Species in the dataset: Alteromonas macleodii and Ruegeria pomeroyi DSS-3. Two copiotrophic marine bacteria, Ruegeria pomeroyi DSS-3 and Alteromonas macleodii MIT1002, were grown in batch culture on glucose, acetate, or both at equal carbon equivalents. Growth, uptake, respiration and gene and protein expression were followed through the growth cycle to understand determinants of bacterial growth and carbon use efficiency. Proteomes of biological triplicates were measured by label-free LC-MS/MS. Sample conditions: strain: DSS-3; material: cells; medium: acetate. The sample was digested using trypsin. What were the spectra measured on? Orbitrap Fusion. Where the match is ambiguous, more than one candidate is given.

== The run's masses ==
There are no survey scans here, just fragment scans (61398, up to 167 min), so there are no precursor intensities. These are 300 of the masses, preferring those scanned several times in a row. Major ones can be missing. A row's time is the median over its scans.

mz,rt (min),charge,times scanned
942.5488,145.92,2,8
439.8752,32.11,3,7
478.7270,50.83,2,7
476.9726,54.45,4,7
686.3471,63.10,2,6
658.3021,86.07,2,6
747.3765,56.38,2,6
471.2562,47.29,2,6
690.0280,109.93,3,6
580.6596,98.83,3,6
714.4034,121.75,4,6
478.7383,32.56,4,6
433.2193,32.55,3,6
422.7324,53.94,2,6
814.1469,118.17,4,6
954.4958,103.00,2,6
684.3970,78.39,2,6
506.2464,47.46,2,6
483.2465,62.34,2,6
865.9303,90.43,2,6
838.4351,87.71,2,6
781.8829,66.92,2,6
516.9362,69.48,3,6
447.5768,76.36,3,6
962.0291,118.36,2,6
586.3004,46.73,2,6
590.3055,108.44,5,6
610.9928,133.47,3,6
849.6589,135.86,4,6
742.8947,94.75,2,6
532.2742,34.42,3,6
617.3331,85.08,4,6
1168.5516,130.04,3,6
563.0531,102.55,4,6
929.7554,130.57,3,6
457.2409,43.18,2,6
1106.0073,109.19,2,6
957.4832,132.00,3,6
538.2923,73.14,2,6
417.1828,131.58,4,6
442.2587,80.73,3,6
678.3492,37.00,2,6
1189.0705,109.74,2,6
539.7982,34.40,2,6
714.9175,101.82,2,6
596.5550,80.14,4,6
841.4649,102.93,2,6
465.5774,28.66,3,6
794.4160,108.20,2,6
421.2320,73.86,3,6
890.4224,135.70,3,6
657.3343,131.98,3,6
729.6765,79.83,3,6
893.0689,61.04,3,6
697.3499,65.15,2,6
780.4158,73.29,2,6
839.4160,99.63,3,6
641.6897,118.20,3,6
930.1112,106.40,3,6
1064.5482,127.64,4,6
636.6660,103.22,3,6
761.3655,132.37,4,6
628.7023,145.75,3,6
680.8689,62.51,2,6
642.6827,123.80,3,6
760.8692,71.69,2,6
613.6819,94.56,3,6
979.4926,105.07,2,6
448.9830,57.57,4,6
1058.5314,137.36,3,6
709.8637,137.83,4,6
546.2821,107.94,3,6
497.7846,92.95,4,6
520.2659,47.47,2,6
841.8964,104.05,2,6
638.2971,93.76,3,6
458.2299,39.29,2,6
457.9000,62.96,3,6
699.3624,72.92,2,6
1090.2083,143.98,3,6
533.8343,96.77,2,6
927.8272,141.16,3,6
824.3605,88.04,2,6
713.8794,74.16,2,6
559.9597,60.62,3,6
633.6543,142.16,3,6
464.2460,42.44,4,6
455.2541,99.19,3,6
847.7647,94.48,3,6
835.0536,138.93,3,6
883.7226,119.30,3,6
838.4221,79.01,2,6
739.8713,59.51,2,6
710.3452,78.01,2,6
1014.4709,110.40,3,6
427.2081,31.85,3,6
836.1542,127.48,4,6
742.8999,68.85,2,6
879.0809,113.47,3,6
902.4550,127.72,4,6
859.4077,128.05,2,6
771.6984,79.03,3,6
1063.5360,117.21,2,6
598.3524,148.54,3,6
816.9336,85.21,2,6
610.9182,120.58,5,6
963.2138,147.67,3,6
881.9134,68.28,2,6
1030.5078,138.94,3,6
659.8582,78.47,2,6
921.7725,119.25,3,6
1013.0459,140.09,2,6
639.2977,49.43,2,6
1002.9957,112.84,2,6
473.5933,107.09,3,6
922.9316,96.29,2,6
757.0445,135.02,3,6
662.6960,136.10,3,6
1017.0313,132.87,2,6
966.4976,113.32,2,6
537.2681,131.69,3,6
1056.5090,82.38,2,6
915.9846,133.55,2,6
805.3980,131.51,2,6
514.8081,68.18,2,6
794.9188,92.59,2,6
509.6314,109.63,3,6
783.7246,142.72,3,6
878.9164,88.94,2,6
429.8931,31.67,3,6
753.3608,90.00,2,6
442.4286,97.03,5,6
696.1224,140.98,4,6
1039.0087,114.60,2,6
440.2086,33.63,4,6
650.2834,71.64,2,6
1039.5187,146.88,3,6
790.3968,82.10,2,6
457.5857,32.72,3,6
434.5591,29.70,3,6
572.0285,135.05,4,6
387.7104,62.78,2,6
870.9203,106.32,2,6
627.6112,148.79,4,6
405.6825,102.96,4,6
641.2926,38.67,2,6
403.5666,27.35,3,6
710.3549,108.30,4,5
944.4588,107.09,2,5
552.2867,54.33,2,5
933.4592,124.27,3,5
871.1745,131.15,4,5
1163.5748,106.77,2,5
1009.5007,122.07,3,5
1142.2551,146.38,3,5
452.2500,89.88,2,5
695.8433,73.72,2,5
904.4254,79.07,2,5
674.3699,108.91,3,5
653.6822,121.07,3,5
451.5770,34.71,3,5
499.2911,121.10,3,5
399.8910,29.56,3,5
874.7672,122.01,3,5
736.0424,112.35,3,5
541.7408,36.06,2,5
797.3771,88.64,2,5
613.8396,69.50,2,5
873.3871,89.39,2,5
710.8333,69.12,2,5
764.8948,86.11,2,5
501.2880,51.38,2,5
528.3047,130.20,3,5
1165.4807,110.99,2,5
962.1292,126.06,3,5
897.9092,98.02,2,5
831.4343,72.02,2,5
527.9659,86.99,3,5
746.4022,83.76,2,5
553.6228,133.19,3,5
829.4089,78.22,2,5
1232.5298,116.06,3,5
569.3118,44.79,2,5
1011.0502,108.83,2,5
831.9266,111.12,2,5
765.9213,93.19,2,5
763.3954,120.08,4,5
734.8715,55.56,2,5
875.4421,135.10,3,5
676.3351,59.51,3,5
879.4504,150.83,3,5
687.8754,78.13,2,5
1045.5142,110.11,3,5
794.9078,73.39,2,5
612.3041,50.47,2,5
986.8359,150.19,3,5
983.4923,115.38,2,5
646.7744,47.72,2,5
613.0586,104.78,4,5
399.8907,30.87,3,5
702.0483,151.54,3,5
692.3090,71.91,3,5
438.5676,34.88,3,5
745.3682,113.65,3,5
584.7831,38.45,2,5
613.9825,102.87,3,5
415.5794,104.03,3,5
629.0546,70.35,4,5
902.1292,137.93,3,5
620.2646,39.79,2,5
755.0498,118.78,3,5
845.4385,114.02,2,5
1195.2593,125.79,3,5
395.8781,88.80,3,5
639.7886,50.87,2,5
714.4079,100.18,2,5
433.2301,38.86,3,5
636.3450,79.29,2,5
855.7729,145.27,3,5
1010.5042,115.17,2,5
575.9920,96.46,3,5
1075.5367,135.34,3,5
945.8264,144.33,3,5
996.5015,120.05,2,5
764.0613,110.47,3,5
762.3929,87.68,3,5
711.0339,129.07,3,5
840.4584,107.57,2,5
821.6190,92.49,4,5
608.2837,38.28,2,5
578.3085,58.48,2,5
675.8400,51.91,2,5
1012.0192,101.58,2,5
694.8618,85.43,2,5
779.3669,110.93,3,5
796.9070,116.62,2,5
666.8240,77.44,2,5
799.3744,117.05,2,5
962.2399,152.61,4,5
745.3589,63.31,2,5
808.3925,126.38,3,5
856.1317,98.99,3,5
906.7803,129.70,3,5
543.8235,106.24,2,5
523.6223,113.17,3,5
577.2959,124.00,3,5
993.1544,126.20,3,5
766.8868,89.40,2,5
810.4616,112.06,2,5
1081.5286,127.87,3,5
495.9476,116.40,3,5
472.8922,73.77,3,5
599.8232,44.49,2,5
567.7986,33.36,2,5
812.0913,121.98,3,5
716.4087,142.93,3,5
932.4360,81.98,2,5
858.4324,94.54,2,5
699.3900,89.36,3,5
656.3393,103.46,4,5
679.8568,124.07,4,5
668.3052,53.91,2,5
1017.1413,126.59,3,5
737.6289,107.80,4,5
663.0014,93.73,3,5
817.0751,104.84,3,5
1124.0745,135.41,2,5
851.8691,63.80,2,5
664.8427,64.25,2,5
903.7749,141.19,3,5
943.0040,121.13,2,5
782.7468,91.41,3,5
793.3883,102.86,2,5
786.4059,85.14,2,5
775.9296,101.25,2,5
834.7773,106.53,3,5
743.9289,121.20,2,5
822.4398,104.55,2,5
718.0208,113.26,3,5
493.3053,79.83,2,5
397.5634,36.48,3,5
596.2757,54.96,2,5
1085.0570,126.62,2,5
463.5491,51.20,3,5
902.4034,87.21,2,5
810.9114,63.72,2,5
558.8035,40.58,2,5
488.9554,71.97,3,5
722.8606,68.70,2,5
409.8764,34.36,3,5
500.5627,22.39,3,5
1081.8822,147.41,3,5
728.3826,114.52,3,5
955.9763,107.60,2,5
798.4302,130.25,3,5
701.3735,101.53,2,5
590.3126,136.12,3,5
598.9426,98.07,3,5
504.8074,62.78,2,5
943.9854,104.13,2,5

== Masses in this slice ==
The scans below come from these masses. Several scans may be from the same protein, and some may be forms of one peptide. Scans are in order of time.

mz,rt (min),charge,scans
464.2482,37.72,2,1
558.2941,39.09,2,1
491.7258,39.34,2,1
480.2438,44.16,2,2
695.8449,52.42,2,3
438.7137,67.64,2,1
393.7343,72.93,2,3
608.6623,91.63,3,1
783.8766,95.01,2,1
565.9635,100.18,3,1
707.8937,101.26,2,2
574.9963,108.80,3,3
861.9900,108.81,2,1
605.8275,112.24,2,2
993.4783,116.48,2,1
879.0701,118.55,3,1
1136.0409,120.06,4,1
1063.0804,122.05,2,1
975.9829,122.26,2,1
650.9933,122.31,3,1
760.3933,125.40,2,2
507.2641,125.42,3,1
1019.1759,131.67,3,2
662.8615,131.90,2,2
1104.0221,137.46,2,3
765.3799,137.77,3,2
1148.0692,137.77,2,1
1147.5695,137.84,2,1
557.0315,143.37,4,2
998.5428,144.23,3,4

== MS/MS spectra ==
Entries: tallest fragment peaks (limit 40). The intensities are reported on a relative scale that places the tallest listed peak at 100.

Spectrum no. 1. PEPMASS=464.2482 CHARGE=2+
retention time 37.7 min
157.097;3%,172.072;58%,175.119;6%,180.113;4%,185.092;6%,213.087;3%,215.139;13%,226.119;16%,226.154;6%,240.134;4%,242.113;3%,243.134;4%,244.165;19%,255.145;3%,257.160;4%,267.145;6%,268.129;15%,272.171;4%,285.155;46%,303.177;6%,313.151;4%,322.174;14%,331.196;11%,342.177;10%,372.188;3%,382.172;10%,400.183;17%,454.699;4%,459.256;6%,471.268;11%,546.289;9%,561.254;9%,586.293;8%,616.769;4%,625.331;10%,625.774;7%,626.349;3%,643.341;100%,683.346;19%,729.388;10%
Fragment annotation: 157.097: internal PS-CO | 172.072: b(2) | 185.092: internal PS | 226.154: y(2)-H2O | 242.113: internal PSG | 244.165: y(2) | 257.160: a(3) | 267.145: b(3)-H2O | 268.129: b(3)-NH3 | 285.155: b(3) | 313.151: internal PSGA | 322.174: y(7)++ | 331.196: y(3) | 400.183: internal PSGAS | 459.256: y(5) | 546.289: y(6) | 625.331: y(7)-H2O | 643.341: y(7)
Candidates: {"NGIPSGASPK": "99%"}
Protein: Metallo-beta-lactamase family protein (SPO3036, Q5LP16)

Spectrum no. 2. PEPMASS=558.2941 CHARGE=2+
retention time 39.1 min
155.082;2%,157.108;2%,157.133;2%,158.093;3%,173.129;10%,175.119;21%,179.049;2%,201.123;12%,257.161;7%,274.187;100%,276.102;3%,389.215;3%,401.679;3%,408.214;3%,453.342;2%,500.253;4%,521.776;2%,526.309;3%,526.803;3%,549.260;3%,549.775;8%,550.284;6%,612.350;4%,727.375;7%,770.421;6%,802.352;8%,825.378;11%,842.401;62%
Fragment annotation: 157.108: y(1)-H2O | 158.093: y(1)-NH3 | 175.119: y(1) | 257.161: y(2)-NH3 | 274.187: y(2) | 389.215: y(3) | 612.350: b(6) | 727.375: b(7) | 825.378: b(8)-NH3 | 842.401: b(8)
Candidates: {"RGVVAEDDVR": "80%"}
Protein: Metallo-beta-lactamase family protein (SPO3036, Q5LP16), if the peptide is right

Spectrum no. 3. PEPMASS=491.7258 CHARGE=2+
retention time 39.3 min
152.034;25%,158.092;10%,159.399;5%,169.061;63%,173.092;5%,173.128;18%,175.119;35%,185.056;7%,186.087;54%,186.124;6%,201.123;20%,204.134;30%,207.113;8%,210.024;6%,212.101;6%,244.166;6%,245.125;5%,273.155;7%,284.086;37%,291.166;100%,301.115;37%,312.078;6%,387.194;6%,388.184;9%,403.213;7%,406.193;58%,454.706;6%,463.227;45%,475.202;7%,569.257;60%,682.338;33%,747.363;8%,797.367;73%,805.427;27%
Fragment annotation: 158.092: a(2) | 169.061: b(2)-NH3 | 186.087: b(2) | 186.124: y(2)-H2O | 204.134: y(2) | 273.155: y(3)-H2O | 284.086: b(3)-NH3 | 291.166: y(3) | 301.115: b(3) | 388.184: y(4)-H2O | 406.193: y(4) | 454.706: y(8)-NH3++ | 569.257: y(5) | 682.338: y(6) | 797.367: y(7)
Candidates: {"GQDLYDSGK": "99%"}
Protein: Metallo-beta-lactamase family protein (SPO3036, Q5LP16)

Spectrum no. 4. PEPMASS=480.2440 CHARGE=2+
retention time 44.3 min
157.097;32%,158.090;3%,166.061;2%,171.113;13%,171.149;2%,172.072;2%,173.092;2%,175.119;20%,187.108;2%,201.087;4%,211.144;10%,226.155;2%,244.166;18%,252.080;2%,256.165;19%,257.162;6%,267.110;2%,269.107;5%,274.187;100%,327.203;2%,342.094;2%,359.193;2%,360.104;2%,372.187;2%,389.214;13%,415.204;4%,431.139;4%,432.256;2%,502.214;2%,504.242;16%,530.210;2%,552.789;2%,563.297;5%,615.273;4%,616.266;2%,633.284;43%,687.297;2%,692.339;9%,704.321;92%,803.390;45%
Fragment annotation: 157.097: b(2) | 158.090: y(1)-NH3 | 171.113: internal VA | 173.092: internal AE-CO | 175.119: y(1) | 201.087: internal AE | 256.165: b(3) | 257.162: y(2)-NH3 | 274.187: y(2) | 327.203: b(4) | 342.094: internal EDD-H2O | 360.104: internal EDD | 372.187: y(3)-NH3 | 389.214: y(3) | 431.139: internal AEDD | 504.242: y(4) | 615.273: y(5)-H2O | 633.284: y(5) | 687.297: y(6)-NH3 | 704.321: y(6) | 803.390: y(7)
Candidates: {"GVVAEDDVR": "99%"}
Protein: Metallo-beta-lactamase family protein (SPO3036, Q5LP16)

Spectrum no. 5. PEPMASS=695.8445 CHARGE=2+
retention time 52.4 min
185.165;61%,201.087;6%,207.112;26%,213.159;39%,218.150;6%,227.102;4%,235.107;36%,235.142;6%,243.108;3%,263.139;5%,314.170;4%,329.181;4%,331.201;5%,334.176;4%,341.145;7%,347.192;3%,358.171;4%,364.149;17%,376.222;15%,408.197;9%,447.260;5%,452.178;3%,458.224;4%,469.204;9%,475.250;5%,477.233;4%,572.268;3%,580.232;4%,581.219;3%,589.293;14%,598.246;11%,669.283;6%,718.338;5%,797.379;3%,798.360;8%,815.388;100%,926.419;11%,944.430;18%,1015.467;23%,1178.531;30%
Fragment annotation: 185.165: a(2) | 201.087: internal AE | 207.112: internal YA-CO | 213.159: b(2) | 218.150: y(2) | 227.102: internal EP | 235.107: internal YA | 235.142: internal VY-CO | 243.108: internal NQ | 263.139: internal VY | 329.181: y(3)-H2O | 334.176: internal VYA | 341.145: internal PEN | 347.192: y(3) | 364.149: internal YAE | 376.222: b(3) | 408.197: y(7)++ | 447.260: b(4) | 458.224: y(4)-NH3 | 469.204: internal PENQ | 475.250: y(4) | 572.268: y(5)-NH3 | 589.293: y(5) | 598.246: internal PENQE | 669.283: internal PENQEA | 718.338: y(6) | 797.379: y(7)-H2O | 798.360: y(7)-NH3 | 815.388: y(7) | 926.419: y(8)-H2O | 944.430: y(8) | 1015.467: y(9) | 1178.531: y(10)
Candidates: {"LVYAEPENQEAK": "99%"}
Protein: Metallo-beta-lactamase family protein (SPO3036, Q5LP16)

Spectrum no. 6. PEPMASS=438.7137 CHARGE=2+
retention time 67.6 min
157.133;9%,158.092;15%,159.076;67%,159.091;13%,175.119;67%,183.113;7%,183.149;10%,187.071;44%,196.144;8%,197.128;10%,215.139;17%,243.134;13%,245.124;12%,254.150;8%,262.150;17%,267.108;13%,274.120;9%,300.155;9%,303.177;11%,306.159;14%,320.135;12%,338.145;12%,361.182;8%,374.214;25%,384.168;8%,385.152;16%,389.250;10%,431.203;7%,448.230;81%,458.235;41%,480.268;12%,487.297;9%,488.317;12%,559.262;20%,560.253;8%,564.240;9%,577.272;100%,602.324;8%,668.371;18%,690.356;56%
Fragment annotation: 158.092: y(1)-NH3 | 159.076: a(2) | 159.091: imm. W | 175.119: y(1) | 187.071: b(2) | 215.139: internal LE-CO | 243.134: internal LE | 245.124: y(2)-NH3 | 262.150: y(2) | 274.120: internal WS | 300.155: b(3) | 431.203: y(3)-NH3 | 448.230: y(3) | 559.262: y(4)-H2O | 577.272: y(4) | 690.356: y(5)
Candidates: {"DALEWSR": "99%"}
Protein: Metallo-beta-lactamase family protein (SPO3036, Q5LP16)
Likely interfering peptide: HEAPEFDIAAGR (3+, m/z 438.21): 267.108: b(2) | 303.177: y(3) | 338.145: b(3) | 374.214: y(4) | 487.297: y(5) | 564.240: b(5) | 602.324: y(6)

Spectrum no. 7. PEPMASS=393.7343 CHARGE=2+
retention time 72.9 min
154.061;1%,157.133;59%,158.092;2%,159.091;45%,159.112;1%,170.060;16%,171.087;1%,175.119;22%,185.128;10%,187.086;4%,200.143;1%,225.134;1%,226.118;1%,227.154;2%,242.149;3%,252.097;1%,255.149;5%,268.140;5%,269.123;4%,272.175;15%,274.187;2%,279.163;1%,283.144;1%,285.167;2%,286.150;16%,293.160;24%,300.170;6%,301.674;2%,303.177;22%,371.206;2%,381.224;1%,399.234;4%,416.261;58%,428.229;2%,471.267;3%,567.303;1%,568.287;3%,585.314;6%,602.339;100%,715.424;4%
Fragment annotation: no ion series assigned
Candidates: unidentified

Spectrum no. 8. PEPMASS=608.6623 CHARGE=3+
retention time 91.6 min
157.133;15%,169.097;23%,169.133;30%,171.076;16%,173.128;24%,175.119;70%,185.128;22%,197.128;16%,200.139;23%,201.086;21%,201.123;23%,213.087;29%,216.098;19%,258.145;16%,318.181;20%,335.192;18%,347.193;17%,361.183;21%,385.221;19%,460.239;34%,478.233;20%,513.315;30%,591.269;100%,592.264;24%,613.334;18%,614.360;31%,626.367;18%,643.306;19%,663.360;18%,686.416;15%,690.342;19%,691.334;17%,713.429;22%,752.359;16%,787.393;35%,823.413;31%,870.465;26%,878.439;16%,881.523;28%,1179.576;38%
Fragment annotation: 169.097: b(2)-NH3 | 258.145: y(2)-H2O | 347.193: y(3) | 478.233: y(4) | 1179.576: y(10)
Candidates: {"KGFIAKPDFTQIMAEK": "60%"}
Protein: Metallo-beta-lactamase family protein (SPO3036, Q5LP16), if the peptide is right
Likely interfering peptide: QGSAAEVLADPAVTPLGAR (3+, m/z 608.33): 175.119: y(1) | 513.315: y(5) | 614.360: y(6) | 643.306: b(7) | 713.429: y(7) | 881.523: y(9)

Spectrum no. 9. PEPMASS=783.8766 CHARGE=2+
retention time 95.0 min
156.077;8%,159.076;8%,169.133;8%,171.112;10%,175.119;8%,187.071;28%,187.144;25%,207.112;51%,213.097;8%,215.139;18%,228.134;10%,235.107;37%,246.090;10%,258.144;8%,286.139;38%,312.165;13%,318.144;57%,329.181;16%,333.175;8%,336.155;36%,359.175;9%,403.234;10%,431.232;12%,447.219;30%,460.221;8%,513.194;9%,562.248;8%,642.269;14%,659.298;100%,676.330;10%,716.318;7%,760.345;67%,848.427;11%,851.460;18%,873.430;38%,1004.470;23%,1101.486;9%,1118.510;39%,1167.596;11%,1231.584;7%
Fragment annotation: 159.076: internal GE-CO | 187.071: internal GE | 187.144: internal TI-CO | 207.112: a(2) | 215.139: internal TI | 228.134: internal IN | 235.107: b(2) | 246.090: internal NM | 258.144: y(2)-H2O | 318.144: b(3)-H2O | 329.181: internal TIN | 333.175: y(3) | 336.155: b(3) | 359.175: internal INM | 431.232: b(4)-H2O | 447.219: y(4) | 460.221: internal TINM | 513.194: internal PDNGE | 562.248: y(5) | 642.269: y(6)-NH3 | 659.298: y(6) | 760.345: y(7) | 873.430: y(8) | 1004.470: y(9) | 1101.486: y(10)-NH3 | 1118.510: y(10)
Candidates: {"SFTINMITPDNGEK": "99%"}
Protein: Metallo-beta-lactamase family protein (SPO3036, Q5LP16)

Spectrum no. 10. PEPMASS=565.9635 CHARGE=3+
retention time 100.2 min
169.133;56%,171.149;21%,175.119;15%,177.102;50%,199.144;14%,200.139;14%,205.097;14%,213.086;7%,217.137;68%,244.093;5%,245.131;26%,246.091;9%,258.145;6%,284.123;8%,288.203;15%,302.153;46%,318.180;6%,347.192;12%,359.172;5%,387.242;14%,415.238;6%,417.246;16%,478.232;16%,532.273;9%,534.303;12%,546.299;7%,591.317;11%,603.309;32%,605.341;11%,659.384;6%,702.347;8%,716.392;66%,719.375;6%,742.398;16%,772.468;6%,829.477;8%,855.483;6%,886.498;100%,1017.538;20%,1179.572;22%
Fragment annotation: 177.102: a(2) | 205.097: b(2) | 258.145: y(2)-H2O | 318.180: b(3) | 347.192: y(3) | 478.232: y(4) | 591.317: y(5) | 702.347: y(6)-NH3 | 719.375: y(6) | 1179.572: y(10)
Candidates: {"GFIAKPDFTQIMAEK": "99%"}
Protein: Metallo-beta-lactamase family protein (SPO3036, Q5LP16)
Likely interfering peptide: IMGIIADELR (2+, m/z 565.82): 175.119: y(1) | 245.131: b(2) | 288.203: y(2) | 302.153: b(3) | 415.238: b(4) | 417.246: y(3) | 532.273: y(4) | 603.309: y(5) | 716.392: y(6) | 829.477: y(7) | 886.498: y(8) | 1017.538: y(9)

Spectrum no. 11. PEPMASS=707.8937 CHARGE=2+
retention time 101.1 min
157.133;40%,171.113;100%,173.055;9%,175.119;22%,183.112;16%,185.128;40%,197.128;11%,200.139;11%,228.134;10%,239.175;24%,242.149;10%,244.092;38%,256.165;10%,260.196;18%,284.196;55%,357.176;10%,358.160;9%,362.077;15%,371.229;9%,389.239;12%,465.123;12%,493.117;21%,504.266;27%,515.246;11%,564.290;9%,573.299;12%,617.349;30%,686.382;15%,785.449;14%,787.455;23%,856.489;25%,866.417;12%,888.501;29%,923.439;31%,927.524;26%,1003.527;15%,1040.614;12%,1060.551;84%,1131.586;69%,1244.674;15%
Fragment annotation: 157.133: internal AL-CO | 171.113: b(2) | 173.055: internal GD | 185.128: internal AL | 242.149: internal LAG | 244.092: internal AGD | 256.165: internal ALA | 260.196: y(2) | 284.196: b(3) | 357.176: internal LAGD | 358.160: internal IDE | 371.229: y(3)-H2O | 389.239: y(3) | 504.266: y(4) | 617.349: y(5) | 787.455: y(7) | 888.501: y(8) | 1003.527: y(9) | 1060.551: y(10) | 1131.586: y(11) | 1244.674: y(12)
Candidates: {"VALAGDTGIIDELK": "99%"}
Protein: Metallo-beta-lactamase family protein (SPO3036, Q5LP16)

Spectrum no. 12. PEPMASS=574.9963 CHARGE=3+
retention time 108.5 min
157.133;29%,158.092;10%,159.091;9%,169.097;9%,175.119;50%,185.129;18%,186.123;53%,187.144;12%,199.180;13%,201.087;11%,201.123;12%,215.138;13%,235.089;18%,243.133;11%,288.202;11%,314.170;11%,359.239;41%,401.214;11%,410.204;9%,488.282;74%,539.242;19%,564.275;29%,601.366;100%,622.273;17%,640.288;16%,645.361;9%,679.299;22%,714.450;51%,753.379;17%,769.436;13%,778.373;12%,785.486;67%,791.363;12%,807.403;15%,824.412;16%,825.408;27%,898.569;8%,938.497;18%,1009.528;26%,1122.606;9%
Fragment annotation: 157.133: internal IA-CO | 158.092: y(1)-NH3 | 169.097: b(2)-NH3 | 175.119: y(1) | 185.129: internal IA | 186.123: b(2) | 187.144: internal TI-CO | 201.087: internal EA | 215.138: internal TI | 243.133: internal IE | 288.202: y(2) | 314.170: internal IEA | 359.239: y(3) | 410.204: internal PPSQ | 488.282: y(4) | 539.242: internal PPSQE | 601.366: y(5) | 640.288: internal PPSQET | 714.450: y(6) | 769.436: y(14)++ | 785.486: y(7) | 807.403: b(8)-H2O | 825.408: b(8) | 898.569: y(8) | 938.497: b(9) | 1009.528: b(10) | 1122.606: b(11)
Candidates: {"GKPPSQETIAIIEALR": "99%"}
Protein: Metallo-beta-lactamase family protein (SPO3036, Q5LP16)
Likely interfering peptide: FSTLVDITAVDYPER (3+, m/z 575.96): 401.214: y(3) | 564.275: y(4) | 679.299: y(5) | 778.373: y(6)

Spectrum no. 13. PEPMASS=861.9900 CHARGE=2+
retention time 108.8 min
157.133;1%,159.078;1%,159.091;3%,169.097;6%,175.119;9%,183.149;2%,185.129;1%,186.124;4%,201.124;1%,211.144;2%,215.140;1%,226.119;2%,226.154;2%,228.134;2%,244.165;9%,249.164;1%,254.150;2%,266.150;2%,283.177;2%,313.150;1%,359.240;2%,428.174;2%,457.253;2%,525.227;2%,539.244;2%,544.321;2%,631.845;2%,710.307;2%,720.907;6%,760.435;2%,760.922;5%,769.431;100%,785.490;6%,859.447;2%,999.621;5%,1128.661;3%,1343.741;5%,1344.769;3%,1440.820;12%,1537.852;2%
The same neutral mass as scan 12, in a different charge state and at about the same time. Shared peaks include that scan's b(2), y(1), y(3), y(7) and y(14)++.
Fragment annotation: 157.133: internal IA-CO | 169.097: b(2)-NH3 | 175.119: y(1) | 185.129: internal IA | 186.124: b(2) | 215.140: internal TI | 226.154: internal KP | 266.150: b(3)-NH3 | 283.177: b(3) | 313.150: internal PSQ | 359.240: y(3) | 539.244: internal PPSQE | 720.907: y(13)++ | 760.435: y(14)-H2O++ | 760.922: y(14)-NH3++ | 769.431: y(14)++ | 785.490: y(7) | 999.621: y(9) | 1128.661: y(10) | 1343.741: y(12) | 1440.820: y(13) | 1537.852: y(14)
Candidates: {"GKPPSQETIAIIEALR": "99%"}
Protein: Metallo-beta-lactamase family protein (SPO3036, Q5LP16)

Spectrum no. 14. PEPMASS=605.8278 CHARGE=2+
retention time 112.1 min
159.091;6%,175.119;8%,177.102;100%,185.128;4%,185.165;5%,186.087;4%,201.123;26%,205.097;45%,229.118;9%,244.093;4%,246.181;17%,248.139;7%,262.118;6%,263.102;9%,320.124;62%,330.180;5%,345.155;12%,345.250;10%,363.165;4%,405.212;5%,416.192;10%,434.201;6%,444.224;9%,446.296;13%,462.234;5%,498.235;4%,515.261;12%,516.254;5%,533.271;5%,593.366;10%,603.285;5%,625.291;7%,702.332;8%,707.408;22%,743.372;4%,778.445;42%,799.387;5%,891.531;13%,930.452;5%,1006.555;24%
Fragment annotation: 177.102: a(2) | 185.128: internal LA | 186.087: internal AN | 201.123: internal TV | 205.097: b(2) | 229.118: internal DL | 246.181: y(2) | 262.118: internal NF | 263.102: internal FD | 320.124: b(3) | 345.155: internal NFT-H2O | 345.250: y(3) | 363.165: internal NFT | 434.201: internal ANFT | 446.296: y(4) | 462.234: internal NFTV | 593.366: y(5) | 707.408: y(6) | 778.445: y(7) | 891.531: y(8) | 1006.555: y(9)
Candidates: {"GFDLANFTVVK": "99%"}
Protein: Metallo-beta-lactamase family protein (SPO3036, Q5LP16)

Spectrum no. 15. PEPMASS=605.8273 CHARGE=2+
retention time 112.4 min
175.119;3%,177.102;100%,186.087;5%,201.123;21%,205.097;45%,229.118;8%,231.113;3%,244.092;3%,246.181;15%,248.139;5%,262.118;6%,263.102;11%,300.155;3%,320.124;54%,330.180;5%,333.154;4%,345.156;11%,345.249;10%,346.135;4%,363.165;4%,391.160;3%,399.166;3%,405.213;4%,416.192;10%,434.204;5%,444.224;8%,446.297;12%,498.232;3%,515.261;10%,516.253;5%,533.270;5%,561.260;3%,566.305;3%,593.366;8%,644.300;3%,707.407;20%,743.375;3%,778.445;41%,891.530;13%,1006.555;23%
The same precursor as scan 14 and at about the same time. Shared peaks include scan 14's y(2), y(3), y(4), y(5), y(6), y(7), y(8) and y(9).
Fragment annotation: 177.102: a(2) | 186.087: internal AN | 201.123: internal TV | 205.097: b(2) | 229.118: internal DL | 246.181: y(2) | 262.118: internal NF | 263.102: internal FD | 300.155: internal DLA | 320.124: b(3) | 333.154: internal ANF | 345.156: internal NFT-H2O | 345.249: y(3) | 363.165: internal NFT | 434.204: internal ANFT | 446.297: y(4) | 593.366: y(5) | 707.407: y(6) | 778.445: y(7) | 891.530: y(8) | 1006.555: y(9)
Candidates: {"GFDLANFTVVK": "99%"}
Protein: Metallo-beta-lactamase family protein (SPO3036, Q5LP16)

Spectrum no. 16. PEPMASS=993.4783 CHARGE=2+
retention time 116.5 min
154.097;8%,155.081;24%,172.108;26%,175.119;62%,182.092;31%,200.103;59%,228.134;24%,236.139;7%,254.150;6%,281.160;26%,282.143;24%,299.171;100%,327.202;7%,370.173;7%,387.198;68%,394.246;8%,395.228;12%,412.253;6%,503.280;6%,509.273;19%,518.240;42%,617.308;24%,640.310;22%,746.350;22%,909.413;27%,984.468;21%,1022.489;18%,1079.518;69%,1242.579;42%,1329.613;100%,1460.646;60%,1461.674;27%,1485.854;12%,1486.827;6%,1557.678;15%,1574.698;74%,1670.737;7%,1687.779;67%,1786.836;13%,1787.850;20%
Fragment annotation: 172.108: a(2) | 175.119: y(1) | 182.092: b(2)-H2O | 200.103: b(2) | 228.134: internal LN | 281.160: b(3)-H2O | 282.143: b(3)-NH3 | 299.171: b(3) | 327.202: internal VLN | 370.173: y(3)-NH3 | 387.198: y(3) | 394.246: b(4)-H2O | 395.228: b(4)-NH3 | 412.253: b(4) | 509.273: b(5)-NH3 | 518.240: y(4) | 617.308: y(5) | 640.310: b(6)-NH3 | 746.350: y(6) | 909.413: y(7) | 984.468: precursor-H2O++ | 1022.489: y(8) | 1079.518: y(9) | 1242.579: y(10) | 1329.613: y(11) | 1460.646: y(12) | 1557.678: y(13)-NH3 | 1574.698: y(13) | 1687.779: y(14) | 1786.836: y(15) | 1787.850: y(15) 13C
Candidates: {"QAVLNMSYGLYEVMPDR": "99%"}
Protein: Metallo-beta-lactamase family protein (SPO3036, Q5LP16)

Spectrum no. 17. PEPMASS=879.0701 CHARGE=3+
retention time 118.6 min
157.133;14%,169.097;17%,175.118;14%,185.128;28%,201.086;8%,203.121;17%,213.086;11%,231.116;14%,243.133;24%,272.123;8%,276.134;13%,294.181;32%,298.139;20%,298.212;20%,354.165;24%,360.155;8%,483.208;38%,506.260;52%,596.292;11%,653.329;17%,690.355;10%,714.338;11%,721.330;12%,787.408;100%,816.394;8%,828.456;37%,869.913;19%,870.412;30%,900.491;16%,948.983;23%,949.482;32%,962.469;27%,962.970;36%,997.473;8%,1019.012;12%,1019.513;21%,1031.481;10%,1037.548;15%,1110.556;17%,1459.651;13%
Fragment annotation: 203.121: a(2) | 231.116: b(2) | 294.181: y(2) | 298.139: internal EAP | 360.155: internal FPD | 506.260: y(4) | 653.329: y(5) | 721.330: b(6) | 816.394: y(6) | 1031.481: y(8) | 1459.651: y(12)
Candidates: {"MVFQNTPGTEAPAEMNTYFPDFK": "90%"}
Protein: Metallo-beta-lactamase family protein (SPO3036, Q5LP16)
Likely interfering peptide: ALLAEAGLPNGFETTLHLPPPSYAR (3+, m/z 879.13): 175.118: y(1) | 185.128: b(2) | 298.212: b(3) | 690.355: y(6) | 787.408: y(7) | 900.491: y(8) | 1037.548: y(9)

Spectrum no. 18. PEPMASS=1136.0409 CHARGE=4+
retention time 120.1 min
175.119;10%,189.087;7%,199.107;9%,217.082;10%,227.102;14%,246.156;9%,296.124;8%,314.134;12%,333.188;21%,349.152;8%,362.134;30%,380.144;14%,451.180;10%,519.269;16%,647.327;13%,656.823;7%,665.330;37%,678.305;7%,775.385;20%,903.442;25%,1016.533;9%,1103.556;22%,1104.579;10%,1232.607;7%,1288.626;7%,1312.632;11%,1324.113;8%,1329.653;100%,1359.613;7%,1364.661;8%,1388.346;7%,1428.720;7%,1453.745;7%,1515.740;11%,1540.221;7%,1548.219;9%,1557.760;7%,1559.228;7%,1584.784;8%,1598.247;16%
Fragment annotation: 175.119: y(1) | 189.087: a(2) | 199.107: internal PE-CO | 217.082: b(2) | 227.102: internal PE | 246.156: y(2) | 296.124: internal PES-H2O | 314.134: internal PES | 333.188: y(3) | 349.152: internal YAN | 362.134: b(3)-H2O | 380.144: b(3) | 451.180: b(4) | 519.269: y(4) | 647.327: y(5) | 656.823: b(12)++ | 665.330: y(11)++ | 678.305: b(6) | 775.385: y(6) | 903.442: y(7) | 1016.533: y(8) | 1103.556: y(9) | 1232.607: y(10) | 1288.626: y(34)+++ | 1312.632: b(12) | 1324.113: y(22)++ | 1329.653: y(11) | 1428.720: y(12) | 1515.740: y(13) | 1548.219: b(28)-H2O++ | 1598.247: b(29)-NH3++
Candidates: {"DTYANLNNGVLHLANQGVTINEMHNEYSVPESLQQQWSAR": "90%"}
Protein: Metallo-beta-lactamase family protein (SPO3036, Q5LP16)

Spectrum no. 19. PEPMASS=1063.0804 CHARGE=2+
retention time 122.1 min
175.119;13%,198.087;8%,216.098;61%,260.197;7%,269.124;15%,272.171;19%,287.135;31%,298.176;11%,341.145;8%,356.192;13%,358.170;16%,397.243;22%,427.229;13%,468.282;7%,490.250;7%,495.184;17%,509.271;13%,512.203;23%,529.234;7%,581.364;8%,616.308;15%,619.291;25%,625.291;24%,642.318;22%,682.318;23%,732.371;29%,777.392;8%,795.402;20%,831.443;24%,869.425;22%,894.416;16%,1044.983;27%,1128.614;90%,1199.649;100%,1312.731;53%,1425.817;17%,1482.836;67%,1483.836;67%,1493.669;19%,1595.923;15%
Fragment annotation: 198.087: b(2)-H2O | 216.098: b(2) | 260.197: y(2) | 269.124: b(3)-H2O | 287.135: b(3) | 298.176: internal PTV | 341.145: b(4)-NH3 | 356.192: internal AGNL | 358.170: b(4) | 397.243: internal PTVV | 490.250: y(4) | 512.203: b(6)-NH3 | 529.234: b(6) | 619.291: y(5) | 625.291: b(7)-NH3 | 642.318: b(7) | 682.318: b(8)-NH3 | 732.371: y(6) | 795.402: b(9)-NH3 | 831.443: y(7) | 1128.614: y(10) | 1199.649: y(11) | 1312.731: y(12) | 1425.817: y(13) | 1482.836: y(14) | 1483.836: y(14) 13C | 1595.923: y(15)
Candidates: {"NTAAGNLGLIAPTVVIEDDIK with an M+1 precursor": "99%"}
Protein: Metallo-beta-lactamase family protein (SPO3036, Q5LP16)

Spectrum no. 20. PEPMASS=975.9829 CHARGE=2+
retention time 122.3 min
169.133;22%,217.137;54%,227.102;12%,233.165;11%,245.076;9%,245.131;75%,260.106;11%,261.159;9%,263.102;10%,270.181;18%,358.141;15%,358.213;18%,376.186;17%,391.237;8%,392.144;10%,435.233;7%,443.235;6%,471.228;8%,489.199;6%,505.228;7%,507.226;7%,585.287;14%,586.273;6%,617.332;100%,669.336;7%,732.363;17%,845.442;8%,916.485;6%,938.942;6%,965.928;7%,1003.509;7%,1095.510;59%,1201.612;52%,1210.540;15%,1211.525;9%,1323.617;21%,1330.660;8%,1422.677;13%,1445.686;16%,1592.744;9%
Fragment annotation: 270.181: b(3) | 435.233: y(3) | 669.336: y(5) | 1095.510: y(9) | 1210.540: y(10) | 1323.617: y(11) | 1422.677: y(12)
Candidates: {"GVLMQVLDPAEESFPYR": "90%"}
Protein: DUF58 domain-containing protein (SPO0138, Q5LWS9)
Likely interfering peptide: IMLFDEPTSALDPEMIK (2+, m/z 975.48): 245.131: b(2) | 358.213: b(3) | 391.237: y(3) | 617.332: y(5) | 732.363: y(6) | 845.442: y(7) | 916.485: y(8) | 1003.509: y(9) | 1201.612: y(11) | 1330.660: y(12) | 1445.686: y(13) | 1592.744: y(14)

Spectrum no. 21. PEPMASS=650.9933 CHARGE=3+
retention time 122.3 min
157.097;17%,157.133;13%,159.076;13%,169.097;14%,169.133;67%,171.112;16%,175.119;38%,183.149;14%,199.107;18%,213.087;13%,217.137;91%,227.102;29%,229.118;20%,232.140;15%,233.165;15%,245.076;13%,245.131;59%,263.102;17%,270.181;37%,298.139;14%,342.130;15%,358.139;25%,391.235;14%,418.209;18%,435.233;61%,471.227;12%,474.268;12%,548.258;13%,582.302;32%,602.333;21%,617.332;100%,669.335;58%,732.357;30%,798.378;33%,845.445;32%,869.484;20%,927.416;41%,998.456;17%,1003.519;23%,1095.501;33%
The same neutral mass as scan 20, at another charge and at about the same time. The peaks in common include scan 20's b(3), y(3), y(5) and y(9).
Fragment annotation: 157.097: b(2) | 175.119: y(1) | 270.181: b(3) | 298.139: internal PAE | 418.209: y(3)-NH3 | 435.233: y(3) | 548.258: y(9)++ | 582.302: y(4) | 669.335: y(5) | 798.378: y(6) | 927.416: y(7) | 998.456: y(8) | 1095.501: y(9)
Candidates: {"GVLMQVLDPAEESFPYR": "99%"}
Protein: DUF58 domain-containing protein (SPO0138, Q5LWS9)
Likely interfering peptide: IMLFDEPTSALDPEMIK (3+, m/z 650.66): 245.131: b(2) | 391.235: y(3) | 617.332: y(5) | 732.357: y(6) | 845.445: y(7)

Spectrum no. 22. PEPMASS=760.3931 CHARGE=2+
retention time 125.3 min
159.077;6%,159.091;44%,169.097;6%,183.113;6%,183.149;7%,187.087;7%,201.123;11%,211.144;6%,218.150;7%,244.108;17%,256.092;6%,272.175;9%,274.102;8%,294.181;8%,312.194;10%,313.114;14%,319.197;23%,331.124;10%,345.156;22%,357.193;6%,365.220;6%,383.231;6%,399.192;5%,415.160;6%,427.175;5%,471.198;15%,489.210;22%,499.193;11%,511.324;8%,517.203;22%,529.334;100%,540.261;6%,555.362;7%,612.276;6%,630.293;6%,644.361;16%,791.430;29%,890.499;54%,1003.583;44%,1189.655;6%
Fragment annotation: 159.077: internal TG | 159.091: imm. W | 183.149: internal PL-CO | 201.123: y(2)-NH3 | 211.144: internal PL | 218.150: y(2) | 244.108: internal GW | 256.092: b(3)-H2O | 274.102: b(3) | 294.181: internal PLT-H2O | 312.194: internal PLT | 313.114: b(4)-H2O | 319.197: y(3) | 331.124: b(4) | 345.156: internal TGW | 357.193: internal GWI | 383.231: internal PLTA | 489.210: a(5) | 499.193: b(5)-H2O | 511.324: y(5)-H2O | 517.203: b(5) | 529.334: y(5) | 612.276: b(6)-H2O | 630.293: b(6) | 644.361: y(6) | 791.430: y(7) | 890.499: y(8) | 1003.583: y(9) | 1189.655: y(10)
Candidates: {"GDTGWIVFDPLTAK": "99%"}
Protein: Metallo-beta-lactamase family protein (SPO3036, Q5LP16)

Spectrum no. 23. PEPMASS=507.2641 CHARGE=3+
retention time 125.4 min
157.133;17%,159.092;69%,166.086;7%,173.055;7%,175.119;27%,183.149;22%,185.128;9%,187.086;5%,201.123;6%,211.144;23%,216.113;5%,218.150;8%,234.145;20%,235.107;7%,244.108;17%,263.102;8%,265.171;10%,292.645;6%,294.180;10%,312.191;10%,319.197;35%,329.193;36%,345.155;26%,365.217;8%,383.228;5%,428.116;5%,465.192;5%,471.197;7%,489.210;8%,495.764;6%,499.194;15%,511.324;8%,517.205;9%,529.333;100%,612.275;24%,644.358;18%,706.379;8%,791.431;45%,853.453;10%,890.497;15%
The same neutral mass as scan 22, in a different charge state and at about the same time. Shared peaks include that scan's b(5), y(2), y(3), y(5), y(6), y(7) and y(8).
Fragment annotation: 159.092: imm. W | 173.055: b(2) | 183.149: internal PL-CO | 201.123: y(2)-NH3 | 211.144: internal PL | 216.113: internal GW-CO | 218.150: y(2) | 235.107: internal FD-CO | 244.108: internal GW | 263.102: internal FD | 265.171: y(5)++ | 294.180: internal PLT-H2O | 312.191: internal PLT | 319.197: y(3) | 345.155: internal TGW | 383.228: internal PLTA | 489.210: a(5) | 499.194: b(5)-H2O | 511.324: y(5)-H2O | 517.205: b(5) | 529.333: y(5) | 612.275: b(6)-H2O | 644.358: y(6) | 791.431: y(7) | 890.497: y(8)
Candidates: {"GDTGWIVFDPLTAK": "99%"}
Protein: Metallo-beta-lactamase family protein (SPO3036, Q5LP16)

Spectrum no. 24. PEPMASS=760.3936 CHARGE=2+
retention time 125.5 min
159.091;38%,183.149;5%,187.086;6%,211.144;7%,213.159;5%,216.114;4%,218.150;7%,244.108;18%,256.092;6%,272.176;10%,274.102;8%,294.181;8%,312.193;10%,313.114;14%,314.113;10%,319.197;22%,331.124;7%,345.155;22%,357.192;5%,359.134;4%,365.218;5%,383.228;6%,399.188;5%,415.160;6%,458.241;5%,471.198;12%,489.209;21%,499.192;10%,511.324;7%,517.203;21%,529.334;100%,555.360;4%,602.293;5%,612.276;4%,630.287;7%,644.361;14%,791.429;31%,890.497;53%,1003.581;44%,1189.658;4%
Same precursor as scan 22 and at about the same time. The peaks in common include that scan's y(2), y(3), y(5), y(6), y(7), y(8), y(9) and y(10).
Fragment annotation: 159.091: imm. W | 183.149: internal PL-CO | 211.144: internal PL | 213.159: internal IV | 216.114: internal GW-CO | 218.150: y(2) | 244.108: internal GW | 256.092: b(3)-H2O | 274.102: b(3) | 294.181: internal PLT-H2O | 312.193: internal PLT | 313.114: b(4)-H2O | 319.197: y(3) | 331.124: b(4) | 345.155: internal TGW | 357.192: internal GWI | 383.228: internal PLTA | 458.241: internal TGWI | 489.209: a(5) | 499.192: b(5)-H2O | 511.324: y(5)-H2O | 517.203: b(5) | 529.334: y(5) | 602.293: a(6) | 612.276: b(6)-H2O | 630.287: b(6) | 644.361: y(6) | 791.429: y(7) | 890.497: y(8) | 1003.581: y(9) | 1189.658: y(10)
Candidates: {"GDTGWIVFDPLTAK": "99%"}
Protein: Metallo-beta-lactamase family protein (SPO3036, Q5LP16)

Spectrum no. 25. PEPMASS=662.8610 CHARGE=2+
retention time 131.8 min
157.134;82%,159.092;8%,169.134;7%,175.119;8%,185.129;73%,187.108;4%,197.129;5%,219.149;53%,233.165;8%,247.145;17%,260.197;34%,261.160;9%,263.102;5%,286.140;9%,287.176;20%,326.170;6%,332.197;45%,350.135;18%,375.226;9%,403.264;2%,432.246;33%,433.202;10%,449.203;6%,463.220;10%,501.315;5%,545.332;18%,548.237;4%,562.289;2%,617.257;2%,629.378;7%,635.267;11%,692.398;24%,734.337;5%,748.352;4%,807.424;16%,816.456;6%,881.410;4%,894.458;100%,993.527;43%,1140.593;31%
Fragment annotation: 157.134: a(2) | 185.129: b(2) | 187.108: internal VS | 219.149: internal FV-CO | 233.165: internal LF-CO | 247.145: internal FV | 260.197: y(2) | 261.160: internal LF | 263.102: internal DF | 286.140: internal LGD | 332.197: b(3) | 350.135: internal SDF | 375.226: y(3) | 432.246: y(4) | 449.203: internal FVSD | 463.220: internal SDFL | 545.332: y(5) | 562.289: y(10)-NH3++ | 692.398: y(6) | 807.424: y(7) | 894.458: y(8) | 993.527: y(9) | 1140.593: y(10)
Candidates: {"ALFVSDFLGDLK": "99%"}
Protein: DUF58 domain-containing protein (SPO0138, Q5LWS9)

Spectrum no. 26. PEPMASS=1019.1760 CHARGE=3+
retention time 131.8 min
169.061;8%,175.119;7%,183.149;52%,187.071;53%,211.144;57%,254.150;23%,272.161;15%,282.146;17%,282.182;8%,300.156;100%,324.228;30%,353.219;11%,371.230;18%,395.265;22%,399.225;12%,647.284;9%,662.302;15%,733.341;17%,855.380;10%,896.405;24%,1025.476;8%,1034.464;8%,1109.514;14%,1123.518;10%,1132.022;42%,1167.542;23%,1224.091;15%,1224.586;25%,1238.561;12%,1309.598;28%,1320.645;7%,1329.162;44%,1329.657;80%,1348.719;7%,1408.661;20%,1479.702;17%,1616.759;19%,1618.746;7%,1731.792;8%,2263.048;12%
Fragment annotation: 169.061: b(2)-H2O | 175.119: y(1) | 183.149: internal PI-CO | 187.071: b(2) | 211.144: internal PI | 254.150: internal PVG | 272.161: a(3) | 282.146: b(3)-H2O | 282.182: internal IAP | 300.156: b(3) | 324.228: internal PII | 371.230: a(4) | 395.265: internal PIIA | 399.225: b(4) | 647.284: internal PVGFMD | 662.302: y(6) | 733.341: y(7) | 896.405: y(8) | 1109.514: y(10) | 1123.518: y(21)-NH3++ | 1132.022: y(21)++ | 1167.542: y(22)++ | 1224.091: y(23)++ | 1224.586: y(23)++ 13C | 1238.561: y(11) | 1309.598: y(12) | 1320.645: y(25)-NH3++ | 1329.162: y(25)++ | 1329.657: y(25)++ 13C | 1408.661: y(13) | 1479.702: y(14) | 1616.759: y(15) | 1731.792: y(16) | 2263.048: y(21)
Candidates: {"EGLVPIIAPVGFMDHAVAENVYAGNAMNR": "99%"}
Protein: Metallo-beta-lactamase family protein (SPO3036, Q5LP16)

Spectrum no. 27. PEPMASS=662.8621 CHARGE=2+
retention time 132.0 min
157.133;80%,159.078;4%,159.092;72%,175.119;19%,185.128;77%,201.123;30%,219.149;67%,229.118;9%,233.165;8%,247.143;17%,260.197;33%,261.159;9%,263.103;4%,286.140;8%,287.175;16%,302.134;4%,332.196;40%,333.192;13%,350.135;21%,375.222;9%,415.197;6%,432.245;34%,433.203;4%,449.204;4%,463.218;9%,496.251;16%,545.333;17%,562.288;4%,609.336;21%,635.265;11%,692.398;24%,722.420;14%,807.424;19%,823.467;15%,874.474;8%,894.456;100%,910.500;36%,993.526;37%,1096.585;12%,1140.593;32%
The same precursor as scan 25 and at about the same time. The peaks in common include that scan's y(3), y(4), y(5), y(6), y(7), y(8), y(9) and y(10).
Fragment annotation: 157.133: a(2) | 185.128: b(2) | 219.149: internal FV-CO | 233.165: internal LF-CO | 247.143: internal FV | 260.197: y(2) | 261.159: internal LF | 263.103: internal DF | 286.140: internal LGD | 302.134: internal VSD | 332.196: b(3) | 350.135: internal SDF | 375.222: y(3) | 432.245: y(4) | 449.204: internal FVSD | 463.218: internal SDFL | 545.333: y(5) | 562.288: y(10)-NH3++ | 692.398: y(6) | 807.424: y(7) | 894.456: y(8) | 993.526: y(9) | 1140.593: y(10)
Candidates: {"ALFVSDFLGDLK": "99%"}
Protein: DUF58 domain-containing protein (SPO0138, Q5LWS9)
Likely interfering peptide: DLWSTILYGTR (2+, m/z 662.85): 175.119: y(1) | 229.118: b(2) | 415.197: b(3) | 496.251: y(4) | 609.336: y(5) | 722.420: y(6) | 823.467: y(7) | 910.500: y(8) | 1096.585: y(9)

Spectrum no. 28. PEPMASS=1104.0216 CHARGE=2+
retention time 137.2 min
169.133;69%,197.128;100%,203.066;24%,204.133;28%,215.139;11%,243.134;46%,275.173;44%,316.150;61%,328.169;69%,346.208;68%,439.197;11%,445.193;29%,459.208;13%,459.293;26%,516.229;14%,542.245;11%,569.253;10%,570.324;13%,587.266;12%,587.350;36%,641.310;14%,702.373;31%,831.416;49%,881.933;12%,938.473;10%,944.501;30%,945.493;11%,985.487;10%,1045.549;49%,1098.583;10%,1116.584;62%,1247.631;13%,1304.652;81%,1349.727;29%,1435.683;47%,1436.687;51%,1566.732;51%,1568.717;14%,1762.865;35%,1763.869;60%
Fragment annotation: 169.133: internal PV-CO | 197.128: internal PV | 203.066: b(2) | 204.133: y(2) | 215.139: internal TI | 243.134: internal LE | 275.173: y(3) | 316.150: b(3) | 328.169: internal PVM | 346.208: y(4) | 445.193: b(4) | 459.208: internal PVMM | 459.293: y(5) | 516.229: internal PVMMG | 542.245: b(5) | 570.324: y(6)-NH3 | 587.350: y(6) | 641.310: b(6) | 702.373: y(7) | 831.416: y(8) | 881.933: y(17)++ | 944.501: y(9) | 1045.549: y(10) | 1098.583: y(11)-H2O | 1116.584: y(11) | 1247.631: y(12) | 1304.652: y(13) | 1435.683: y(14) | 1436.687: y(14) 13C | 1566.732: y(15) | 1762.865: y(17) | 1763.869: y(17) 13C
Candidates: {"SDLEPVMMGMATIEDQIAAGK": "99%"}
Protein: Metallo-beta-lactamase family protein (SPO3036, Q5LP16)

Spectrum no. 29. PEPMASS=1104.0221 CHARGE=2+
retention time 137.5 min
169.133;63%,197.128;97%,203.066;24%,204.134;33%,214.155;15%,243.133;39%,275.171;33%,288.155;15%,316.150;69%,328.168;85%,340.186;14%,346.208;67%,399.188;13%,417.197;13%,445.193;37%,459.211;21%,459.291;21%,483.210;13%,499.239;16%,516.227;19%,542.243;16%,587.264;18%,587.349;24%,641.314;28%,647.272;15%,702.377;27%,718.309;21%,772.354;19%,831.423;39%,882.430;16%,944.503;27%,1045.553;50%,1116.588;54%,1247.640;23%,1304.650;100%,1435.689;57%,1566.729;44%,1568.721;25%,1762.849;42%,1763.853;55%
Same precursor as scan 28 and at about the same time. The peaks in common include that scan's y(8), y(9), y(10), y(11), y(13), y(14), y(15) and y(17).
Fragment annotation: 169.133: internal PV-CO | 197.128: internal PV | 203.066: b(2) | 204.134: y(2) | 243.133: internal LE | 275.171: y(3) | 288.155: a(3) | 316.150: b(3) | 328.168: internal PVM | 340.186: internal LEP | 346.208: y(4) | 417.197: a(4) | 445.193: b(4) | 459.211: internal PVMM | 459.291: y(5) | 516.227: internal PVMMG | 542.243: b(5) | 587.349: y(6) | 641.314: b(6) | 647.272: internal PVMMGM | 702.377: y(7) | 772.354: b(7) | 831.423: y(8) | 944.503: y(9) | 1045.553: y(10) | 1116.588: y(11) | 1304.650: y(13) | 1435.689: y(14) | 1566.729: y(15) | 1762.849: y(17) | 1763.853: y(17) 13C
Candidates: {"SDLEPVMMGMATIEDQIAAGK": "99%"}
Protein: Metallo-beta-lactamase family protein (SPO3036, Q5LP16)

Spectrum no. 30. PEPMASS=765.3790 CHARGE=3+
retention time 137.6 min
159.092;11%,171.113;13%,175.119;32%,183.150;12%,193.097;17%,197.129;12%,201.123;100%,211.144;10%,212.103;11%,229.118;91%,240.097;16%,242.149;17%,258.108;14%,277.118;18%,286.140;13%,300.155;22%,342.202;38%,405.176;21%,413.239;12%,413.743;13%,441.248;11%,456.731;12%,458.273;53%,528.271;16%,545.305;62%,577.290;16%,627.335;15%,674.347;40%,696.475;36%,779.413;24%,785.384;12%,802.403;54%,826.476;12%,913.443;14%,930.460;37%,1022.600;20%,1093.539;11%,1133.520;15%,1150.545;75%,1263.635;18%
Fragment annotation: 171.113: internal IG | 175.119: y(1) | 201.123: a(2) | 229.118: b(2) | 240.097: internal EQ-H2O | 242.149: internal QI | 258.108: internal EQ | 277.118: internal FE | 286.140: internal ADV | 300.155: internal LAD | 342.202: b(3) | 405.176: internal FEQ | 413.239: b(4) | 441.248: y(4)-NH3 | 456.731: y(8)-H2O++ | 458.273: y(4) | 528.271: b(5) | 545.305: y(5) | 627.335: b(6) | 674.347: y(6) | 785.384: y(7)-NH3 | 802.403: y(7) | 913.443: y(8)-NH3 | 930.460: y(8) | 1093.539: y(9) | 1133.520: y(10)-NH3 | 1150.545: y(10) | 1263.635: y(11)
Candidates: {"DLLADVFEQIGYQQESPSVR": "99%"}
Protein: Metallo-beta-lactamase family protein (SPO3036, Q5LP16)

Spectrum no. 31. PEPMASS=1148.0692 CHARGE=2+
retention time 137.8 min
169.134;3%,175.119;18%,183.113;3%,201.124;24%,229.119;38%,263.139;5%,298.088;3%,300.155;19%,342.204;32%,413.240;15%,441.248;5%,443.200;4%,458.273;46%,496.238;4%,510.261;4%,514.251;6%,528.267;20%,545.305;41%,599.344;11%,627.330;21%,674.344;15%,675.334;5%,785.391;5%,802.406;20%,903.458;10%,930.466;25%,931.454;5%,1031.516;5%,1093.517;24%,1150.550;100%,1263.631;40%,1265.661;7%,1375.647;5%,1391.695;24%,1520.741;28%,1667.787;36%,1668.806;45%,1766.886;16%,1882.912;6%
Fragment annotation: 175.119: y(1) | 201.124: a(2) | 229.119: b(2) | 300.155: internal LAD | 342.204: b(3) | 413.240: b(4) | 441.248: y(4)-NH3 | 458.273: y(4) | 510.261: b(5)-H2O | 528.267: b(5) | 545.305: y(5) | 599.344: a(6) | 627.330: b(6) | 674.344: y(6) | 802.406: y(7) | 903.458: b(8) | 930.466: y(8) | 1031.516: b(9) | 1093.517: y(9) | 1150.550: y(10) | 1263.631: y(11) | 1391.695: y(12) | 1520.741: y(13) | 1667.787: y(14) | 1766.886: y(15)
Candidates: {"DLLADVFEQIGYQQESPSVR with an M+1 precursor": "99%"}
Protein: Metallo-beta-lactamase family protein (SPO3036, Q5LP16)

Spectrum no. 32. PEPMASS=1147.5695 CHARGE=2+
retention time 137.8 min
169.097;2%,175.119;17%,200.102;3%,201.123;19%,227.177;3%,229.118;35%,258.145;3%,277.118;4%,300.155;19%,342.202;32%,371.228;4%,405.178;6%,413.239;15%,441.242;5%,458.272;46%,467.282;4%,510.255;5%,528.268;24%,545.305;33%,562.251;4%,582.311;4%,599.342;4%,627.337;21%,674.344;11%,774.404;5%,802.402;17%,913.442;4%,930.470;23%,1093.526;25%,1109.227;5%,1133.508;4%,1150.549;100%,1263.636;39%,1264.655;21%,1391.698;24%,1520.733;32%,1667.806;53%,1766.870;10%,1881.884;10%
The same neutral mass as scan 30, in a different charge state and at about the same time. Recurring here: that scan's y(4), y(5), y(6), y(7), y(8), y(9), y(10) and y(11).
Fragment annotation: 175.119: y(1) | 201.123: a(2) | 227.177: internal LL | 229.118: b(2) | 277.118: internal FE | 300.155: internal LAD | 342.202: b(3) | 405.178: internal FEQ | 413.239: b(4) | 441.242: y(4)-NH3 | 458.272: y(4) | 510.255: b(5)-H2O | 528.268: b(5) | 545.305: y(5) | 599.342: a(6) | 627.337: b(6) | 674.344: y(6) | 774.404: b(7) | 802.402: y(7) | 913.442: y(8)-NH3 | 930.470: y(8) | 1093.526: y(9) | 1133.508: y(10)-NH3 | 1150.549: y(10) | 1263.636: y(11) | 1391.698: y(12) | 1520.733: y(13) | 1667.806: y(14) | 1766.870: y(15) | 1881.884: y(16)
Candidates: {"DLLADVFEQIGYQQESPSVR": "99%"}
Protein: Metallo-beta-lactamase family protein (SPO3036, Q5LP16)

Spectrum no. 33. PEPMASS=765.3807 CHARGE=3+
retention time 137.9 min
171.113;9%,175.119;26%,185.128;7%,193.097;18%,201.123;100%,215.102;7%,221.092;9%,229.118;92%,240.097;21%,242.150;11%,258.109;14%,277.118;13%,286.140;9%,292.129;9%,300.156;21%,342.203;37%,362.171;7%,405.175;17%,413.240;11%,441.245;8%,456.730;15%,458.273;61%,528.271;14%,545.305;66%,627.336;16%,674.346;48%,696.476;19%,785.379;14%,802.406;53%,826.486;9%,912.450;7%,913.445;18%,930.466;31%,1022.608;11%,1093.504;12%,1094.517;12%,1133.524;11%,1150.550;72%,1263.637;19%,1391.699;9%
Same neutral mass as scan 32, in a different charge state and at about the same time. The peaks in common include that scan's y(4), y(5), y(6), y(7), y(8), y(10), y(11) and y(12).
Fragment annotation: 171.113: internal IG | 175.119: y(1) | 185.128: internal LA | 193.097: internal GY-CO | 201.123: a(2) | 215.102: internal DV | 221.092: internal GY | 229.118: b(2) | 240.097: internal EQ-H2O | 242.150: internal QI | 258.109: internal EQ | 277.118: internal FE | 286.140: internal ADV | 292.129: internal YQ | 300.156: internal LAD | 342.203: b(3) | 362.171: internal DVF | 405.175: internal FEQ | 413.240: b(4) | 441.245: y(4)-NH3 | 456.730: y(8)-H2O++ | 458.273: y(4) | 528.271: b(5) | 545.305: y(5) | 627.336: b(6) | 674.346: y(6) | 785.379: y(7)-NH3 | 802.406: y(7) | 912.450: y(8)-H2O | 913.445: y(8)-NH3 | 930.466: y(8) | 1133.524: y(10)-NH3 | 1150.550: y(10) | 1263.637: y(11) | 1391.699: y(12)
Candidates: {"DLLADVFEQIGYQQESPSVR": "99%"}
Protein: Metallo-beta-lactamase family protein (SPO3036, Q5LP16)

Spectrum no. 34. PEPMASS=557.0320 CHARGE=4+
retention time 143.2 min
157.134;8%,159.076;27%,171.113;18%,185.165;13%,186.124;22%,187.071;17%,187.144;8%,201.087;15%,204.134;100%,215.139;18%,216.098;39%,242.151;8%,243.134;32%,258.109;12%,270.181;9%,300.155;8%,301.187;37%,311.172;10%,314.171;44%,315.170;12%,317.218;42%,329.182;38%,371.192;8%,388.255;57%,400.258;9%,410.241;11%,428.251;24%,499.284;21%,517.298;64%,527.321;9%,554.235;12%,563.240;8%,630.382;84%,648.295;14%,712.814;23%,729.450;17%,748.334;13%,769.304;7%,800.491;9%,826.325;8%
Fragment annotation: no ion series assigned
Candidates: unassigned

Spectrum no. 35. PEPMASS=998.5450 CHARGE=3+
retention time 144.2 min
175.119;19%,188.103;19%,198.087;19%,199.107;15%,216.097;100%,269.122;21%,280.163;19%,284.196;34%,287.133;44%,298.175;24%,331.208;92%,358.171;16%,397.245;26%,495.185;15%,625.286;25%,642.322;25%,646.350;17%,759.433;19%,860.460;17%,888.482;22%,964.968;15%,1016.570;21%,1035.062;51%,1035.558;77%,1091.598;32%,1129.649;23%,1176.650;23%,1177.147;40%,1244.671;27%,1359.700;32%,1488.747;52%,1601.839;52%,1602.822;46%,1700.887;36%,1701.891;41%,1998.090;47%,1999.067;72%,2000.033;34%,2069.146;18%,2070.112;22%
Fragment annotation: 175.119: y(1) | 188.103: a(2) | 198.087: b(2)-H2O | 199.107: internal PT | 216.097: b(2) | 269.122: b(3)-H2O | 280.163: internal PTV-H2O | 284.196: internal LGL | 287.133: b(3) | 298.175: internal PTV | 331.208: y(3) | 358.171: b(4) | 397.245: internal PTVV | 625.286: b(7)-NH3 | 642.322: b(7) | 646.350: y(6) | 759.433: y(7) | 888.482: y(8) | 1016.570: y(9) | 1035.062: y(19)++ | 1035.558: y(19)++ 13C | 1091.598: y(20)++ | 1129.649: y(10) | 1176.650: y(22)++ | 1177.147: y(22)++ 13C | 1244.671: y(11) | 1359.700: y(12) | 1488.747: y(13) | 1601.839: y(14) | 1700.887: y(15) | 1701.891: y(15) 13C | 1998.090: y(18)
Candidates: {"NTAAGNLGLIAPTVVIEDDIKELTVDGVR": "99%"}
Protein: Metallo-beta-lactamase family protein (SPO3036, Q5LP16)

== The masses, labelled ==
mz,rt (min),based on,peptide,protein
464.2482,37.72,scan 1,NGIPSGASPK,Metallo-beta-lactamase family protein (Q5LP16)
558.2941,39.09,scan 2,RGVVAEDDVR (uncertain),"Metallo-beta-lactamase family protein (Q5LP16), if the peptide is right"
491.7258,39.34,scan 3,GQDLYDSGK,Metallo-beta-lactamase family protein (Q5LP16)
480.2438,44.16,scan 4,GVVAEDDVR,Metallo-beta-lactamase family protein (Q5LP16)
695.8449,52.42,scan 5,LVYAEPENQEAK,Metallo-beta-lactamase family protein (Q5LP16)
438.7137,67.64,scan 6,DALEWSR,Metallo-beta-lactamase family protein (Q5LP16)
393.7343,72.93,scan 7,not assigned,-
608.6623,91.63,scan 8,KGFIAKPDFTQIMAEK (uncertain),"Metallo-beta-lactamase family protein (Q5LP16), if the peptide is right"
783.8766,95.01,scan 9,SFTINMITPDNGEK,Metallo-beta-lactamase family protein (Q5LP16)
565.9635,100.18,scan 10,GFIAKPDFTQIMAEK,Metallo-beta-lactamase family protein (Q5LP16)
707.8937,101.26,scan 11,VALAGDTGIIDELK,Metallo-beta-lactamase family protein (Q5LP16)
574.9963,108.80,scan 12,GKPPSQETIAIIEALR,Metallo-beta-lactamase family protein (Q5LP16)
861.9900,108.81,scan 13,GKPPSQETIAIIEALR,Metallo-beta-lactamase family protein (Q5LP16)
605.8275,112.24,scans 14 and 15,GFDLANFTVVK,Metallo-beta-lactamase family protein (Q5LP16)
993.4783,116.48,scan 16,QAVLNMSYGLYEVMPDR,Metallo-beta-lactamase family protein (Q5LP16)
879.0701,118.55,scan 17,MVFQNTPGTEAPAEMNTYFPDFK,Metallo-beta-lactamase family protein (Q5LP16)
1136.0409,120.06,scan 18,DTYANLNNGVLHLANQGVTINEMHNEYSVPESLQQQWSAR,Metallo-beta-lactamase family protein (Q5LP16)
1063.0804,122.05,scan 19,NTAAGNLGLIAPTVVIEDDIK with an M+1 precursor,Metallo-beta-lactamase family protein (Q5LP16)
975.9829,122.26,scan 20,GVLMQVLDPAEESFPYR,DUF58 domain-containing protein (Q5LWS9)
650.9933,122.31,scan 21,GVLMQVLDPAEESFPYR,DUF58 domain-containing protein (Q5LWS9)
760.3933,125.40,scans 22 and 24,GDTGWIVFDPLTAK,Metallo-beta-lactamase family protein (Q5LP16)
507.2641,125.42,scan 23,GDTGWIVFDPLTAK,Metallo-beta-lactamase family protein (Q5LP16)
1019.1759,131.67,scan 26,EGLVPIIAPVGFMDHAVAENVYAGNAMNR,Metallo-beta-lactamase family protein (Q5LP16)
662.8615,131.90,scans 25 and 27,ALFVSDFLGDLK,DUF58 domain-containing protein (Q5LWS9)
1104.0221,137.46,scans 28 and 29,SDLEPVMMGMATIEDQIAAGK,Metallo-beta-lactamase family protein (Q5LP16)
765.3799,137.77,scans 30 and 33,DLLADVFEQIGYQQESPSVR,Metallo-beta-lactamase family protein (Q5LP16)
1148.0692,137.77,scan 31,DLLADVFEQIGYQQESPSVR with an M+1 precursor,Metallo-beta-lactamase family protein (Q5LP16)
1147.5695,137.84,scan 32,DLLADVFEQIGYQQESPSVR,Metallo-beta-lactamase family protein (Q5LP16)
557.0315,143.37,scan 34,not assigned,-
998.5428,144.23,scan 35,NTAAGNLGLIAPTVVIEDDIKELTVDGVR,Metallo-beta-lactamase family protein (Q5LP16)

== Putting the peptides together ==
- Scans 1, 3, 4, 5, 6, 9, 10, 11, 12, 13, 14, 15, 16, 17, 18, 19, 22, 23, 24, 26, 28, 29, 30, 31, 32, 33 and 35: 19 peptides of Metallo-beta-lactamase family protein (SPO3036, Q5LP16). These scans cover residues 33-48, 65-79, 108-124, 130-154, 191-228, 253-304, 329-335, 374-413, 467-475, 486-517, 529-538, 570-583 and 613-647 of its 686 residues. Scans 2 and 8 may belong here too.
- Scans 20, 21, 25 and 27: 2 peptides of DUF58 domain-containing protein (SPO0138, Q5LWS9). These scans cover residues 175-186 and 202-218 of its 291 residues.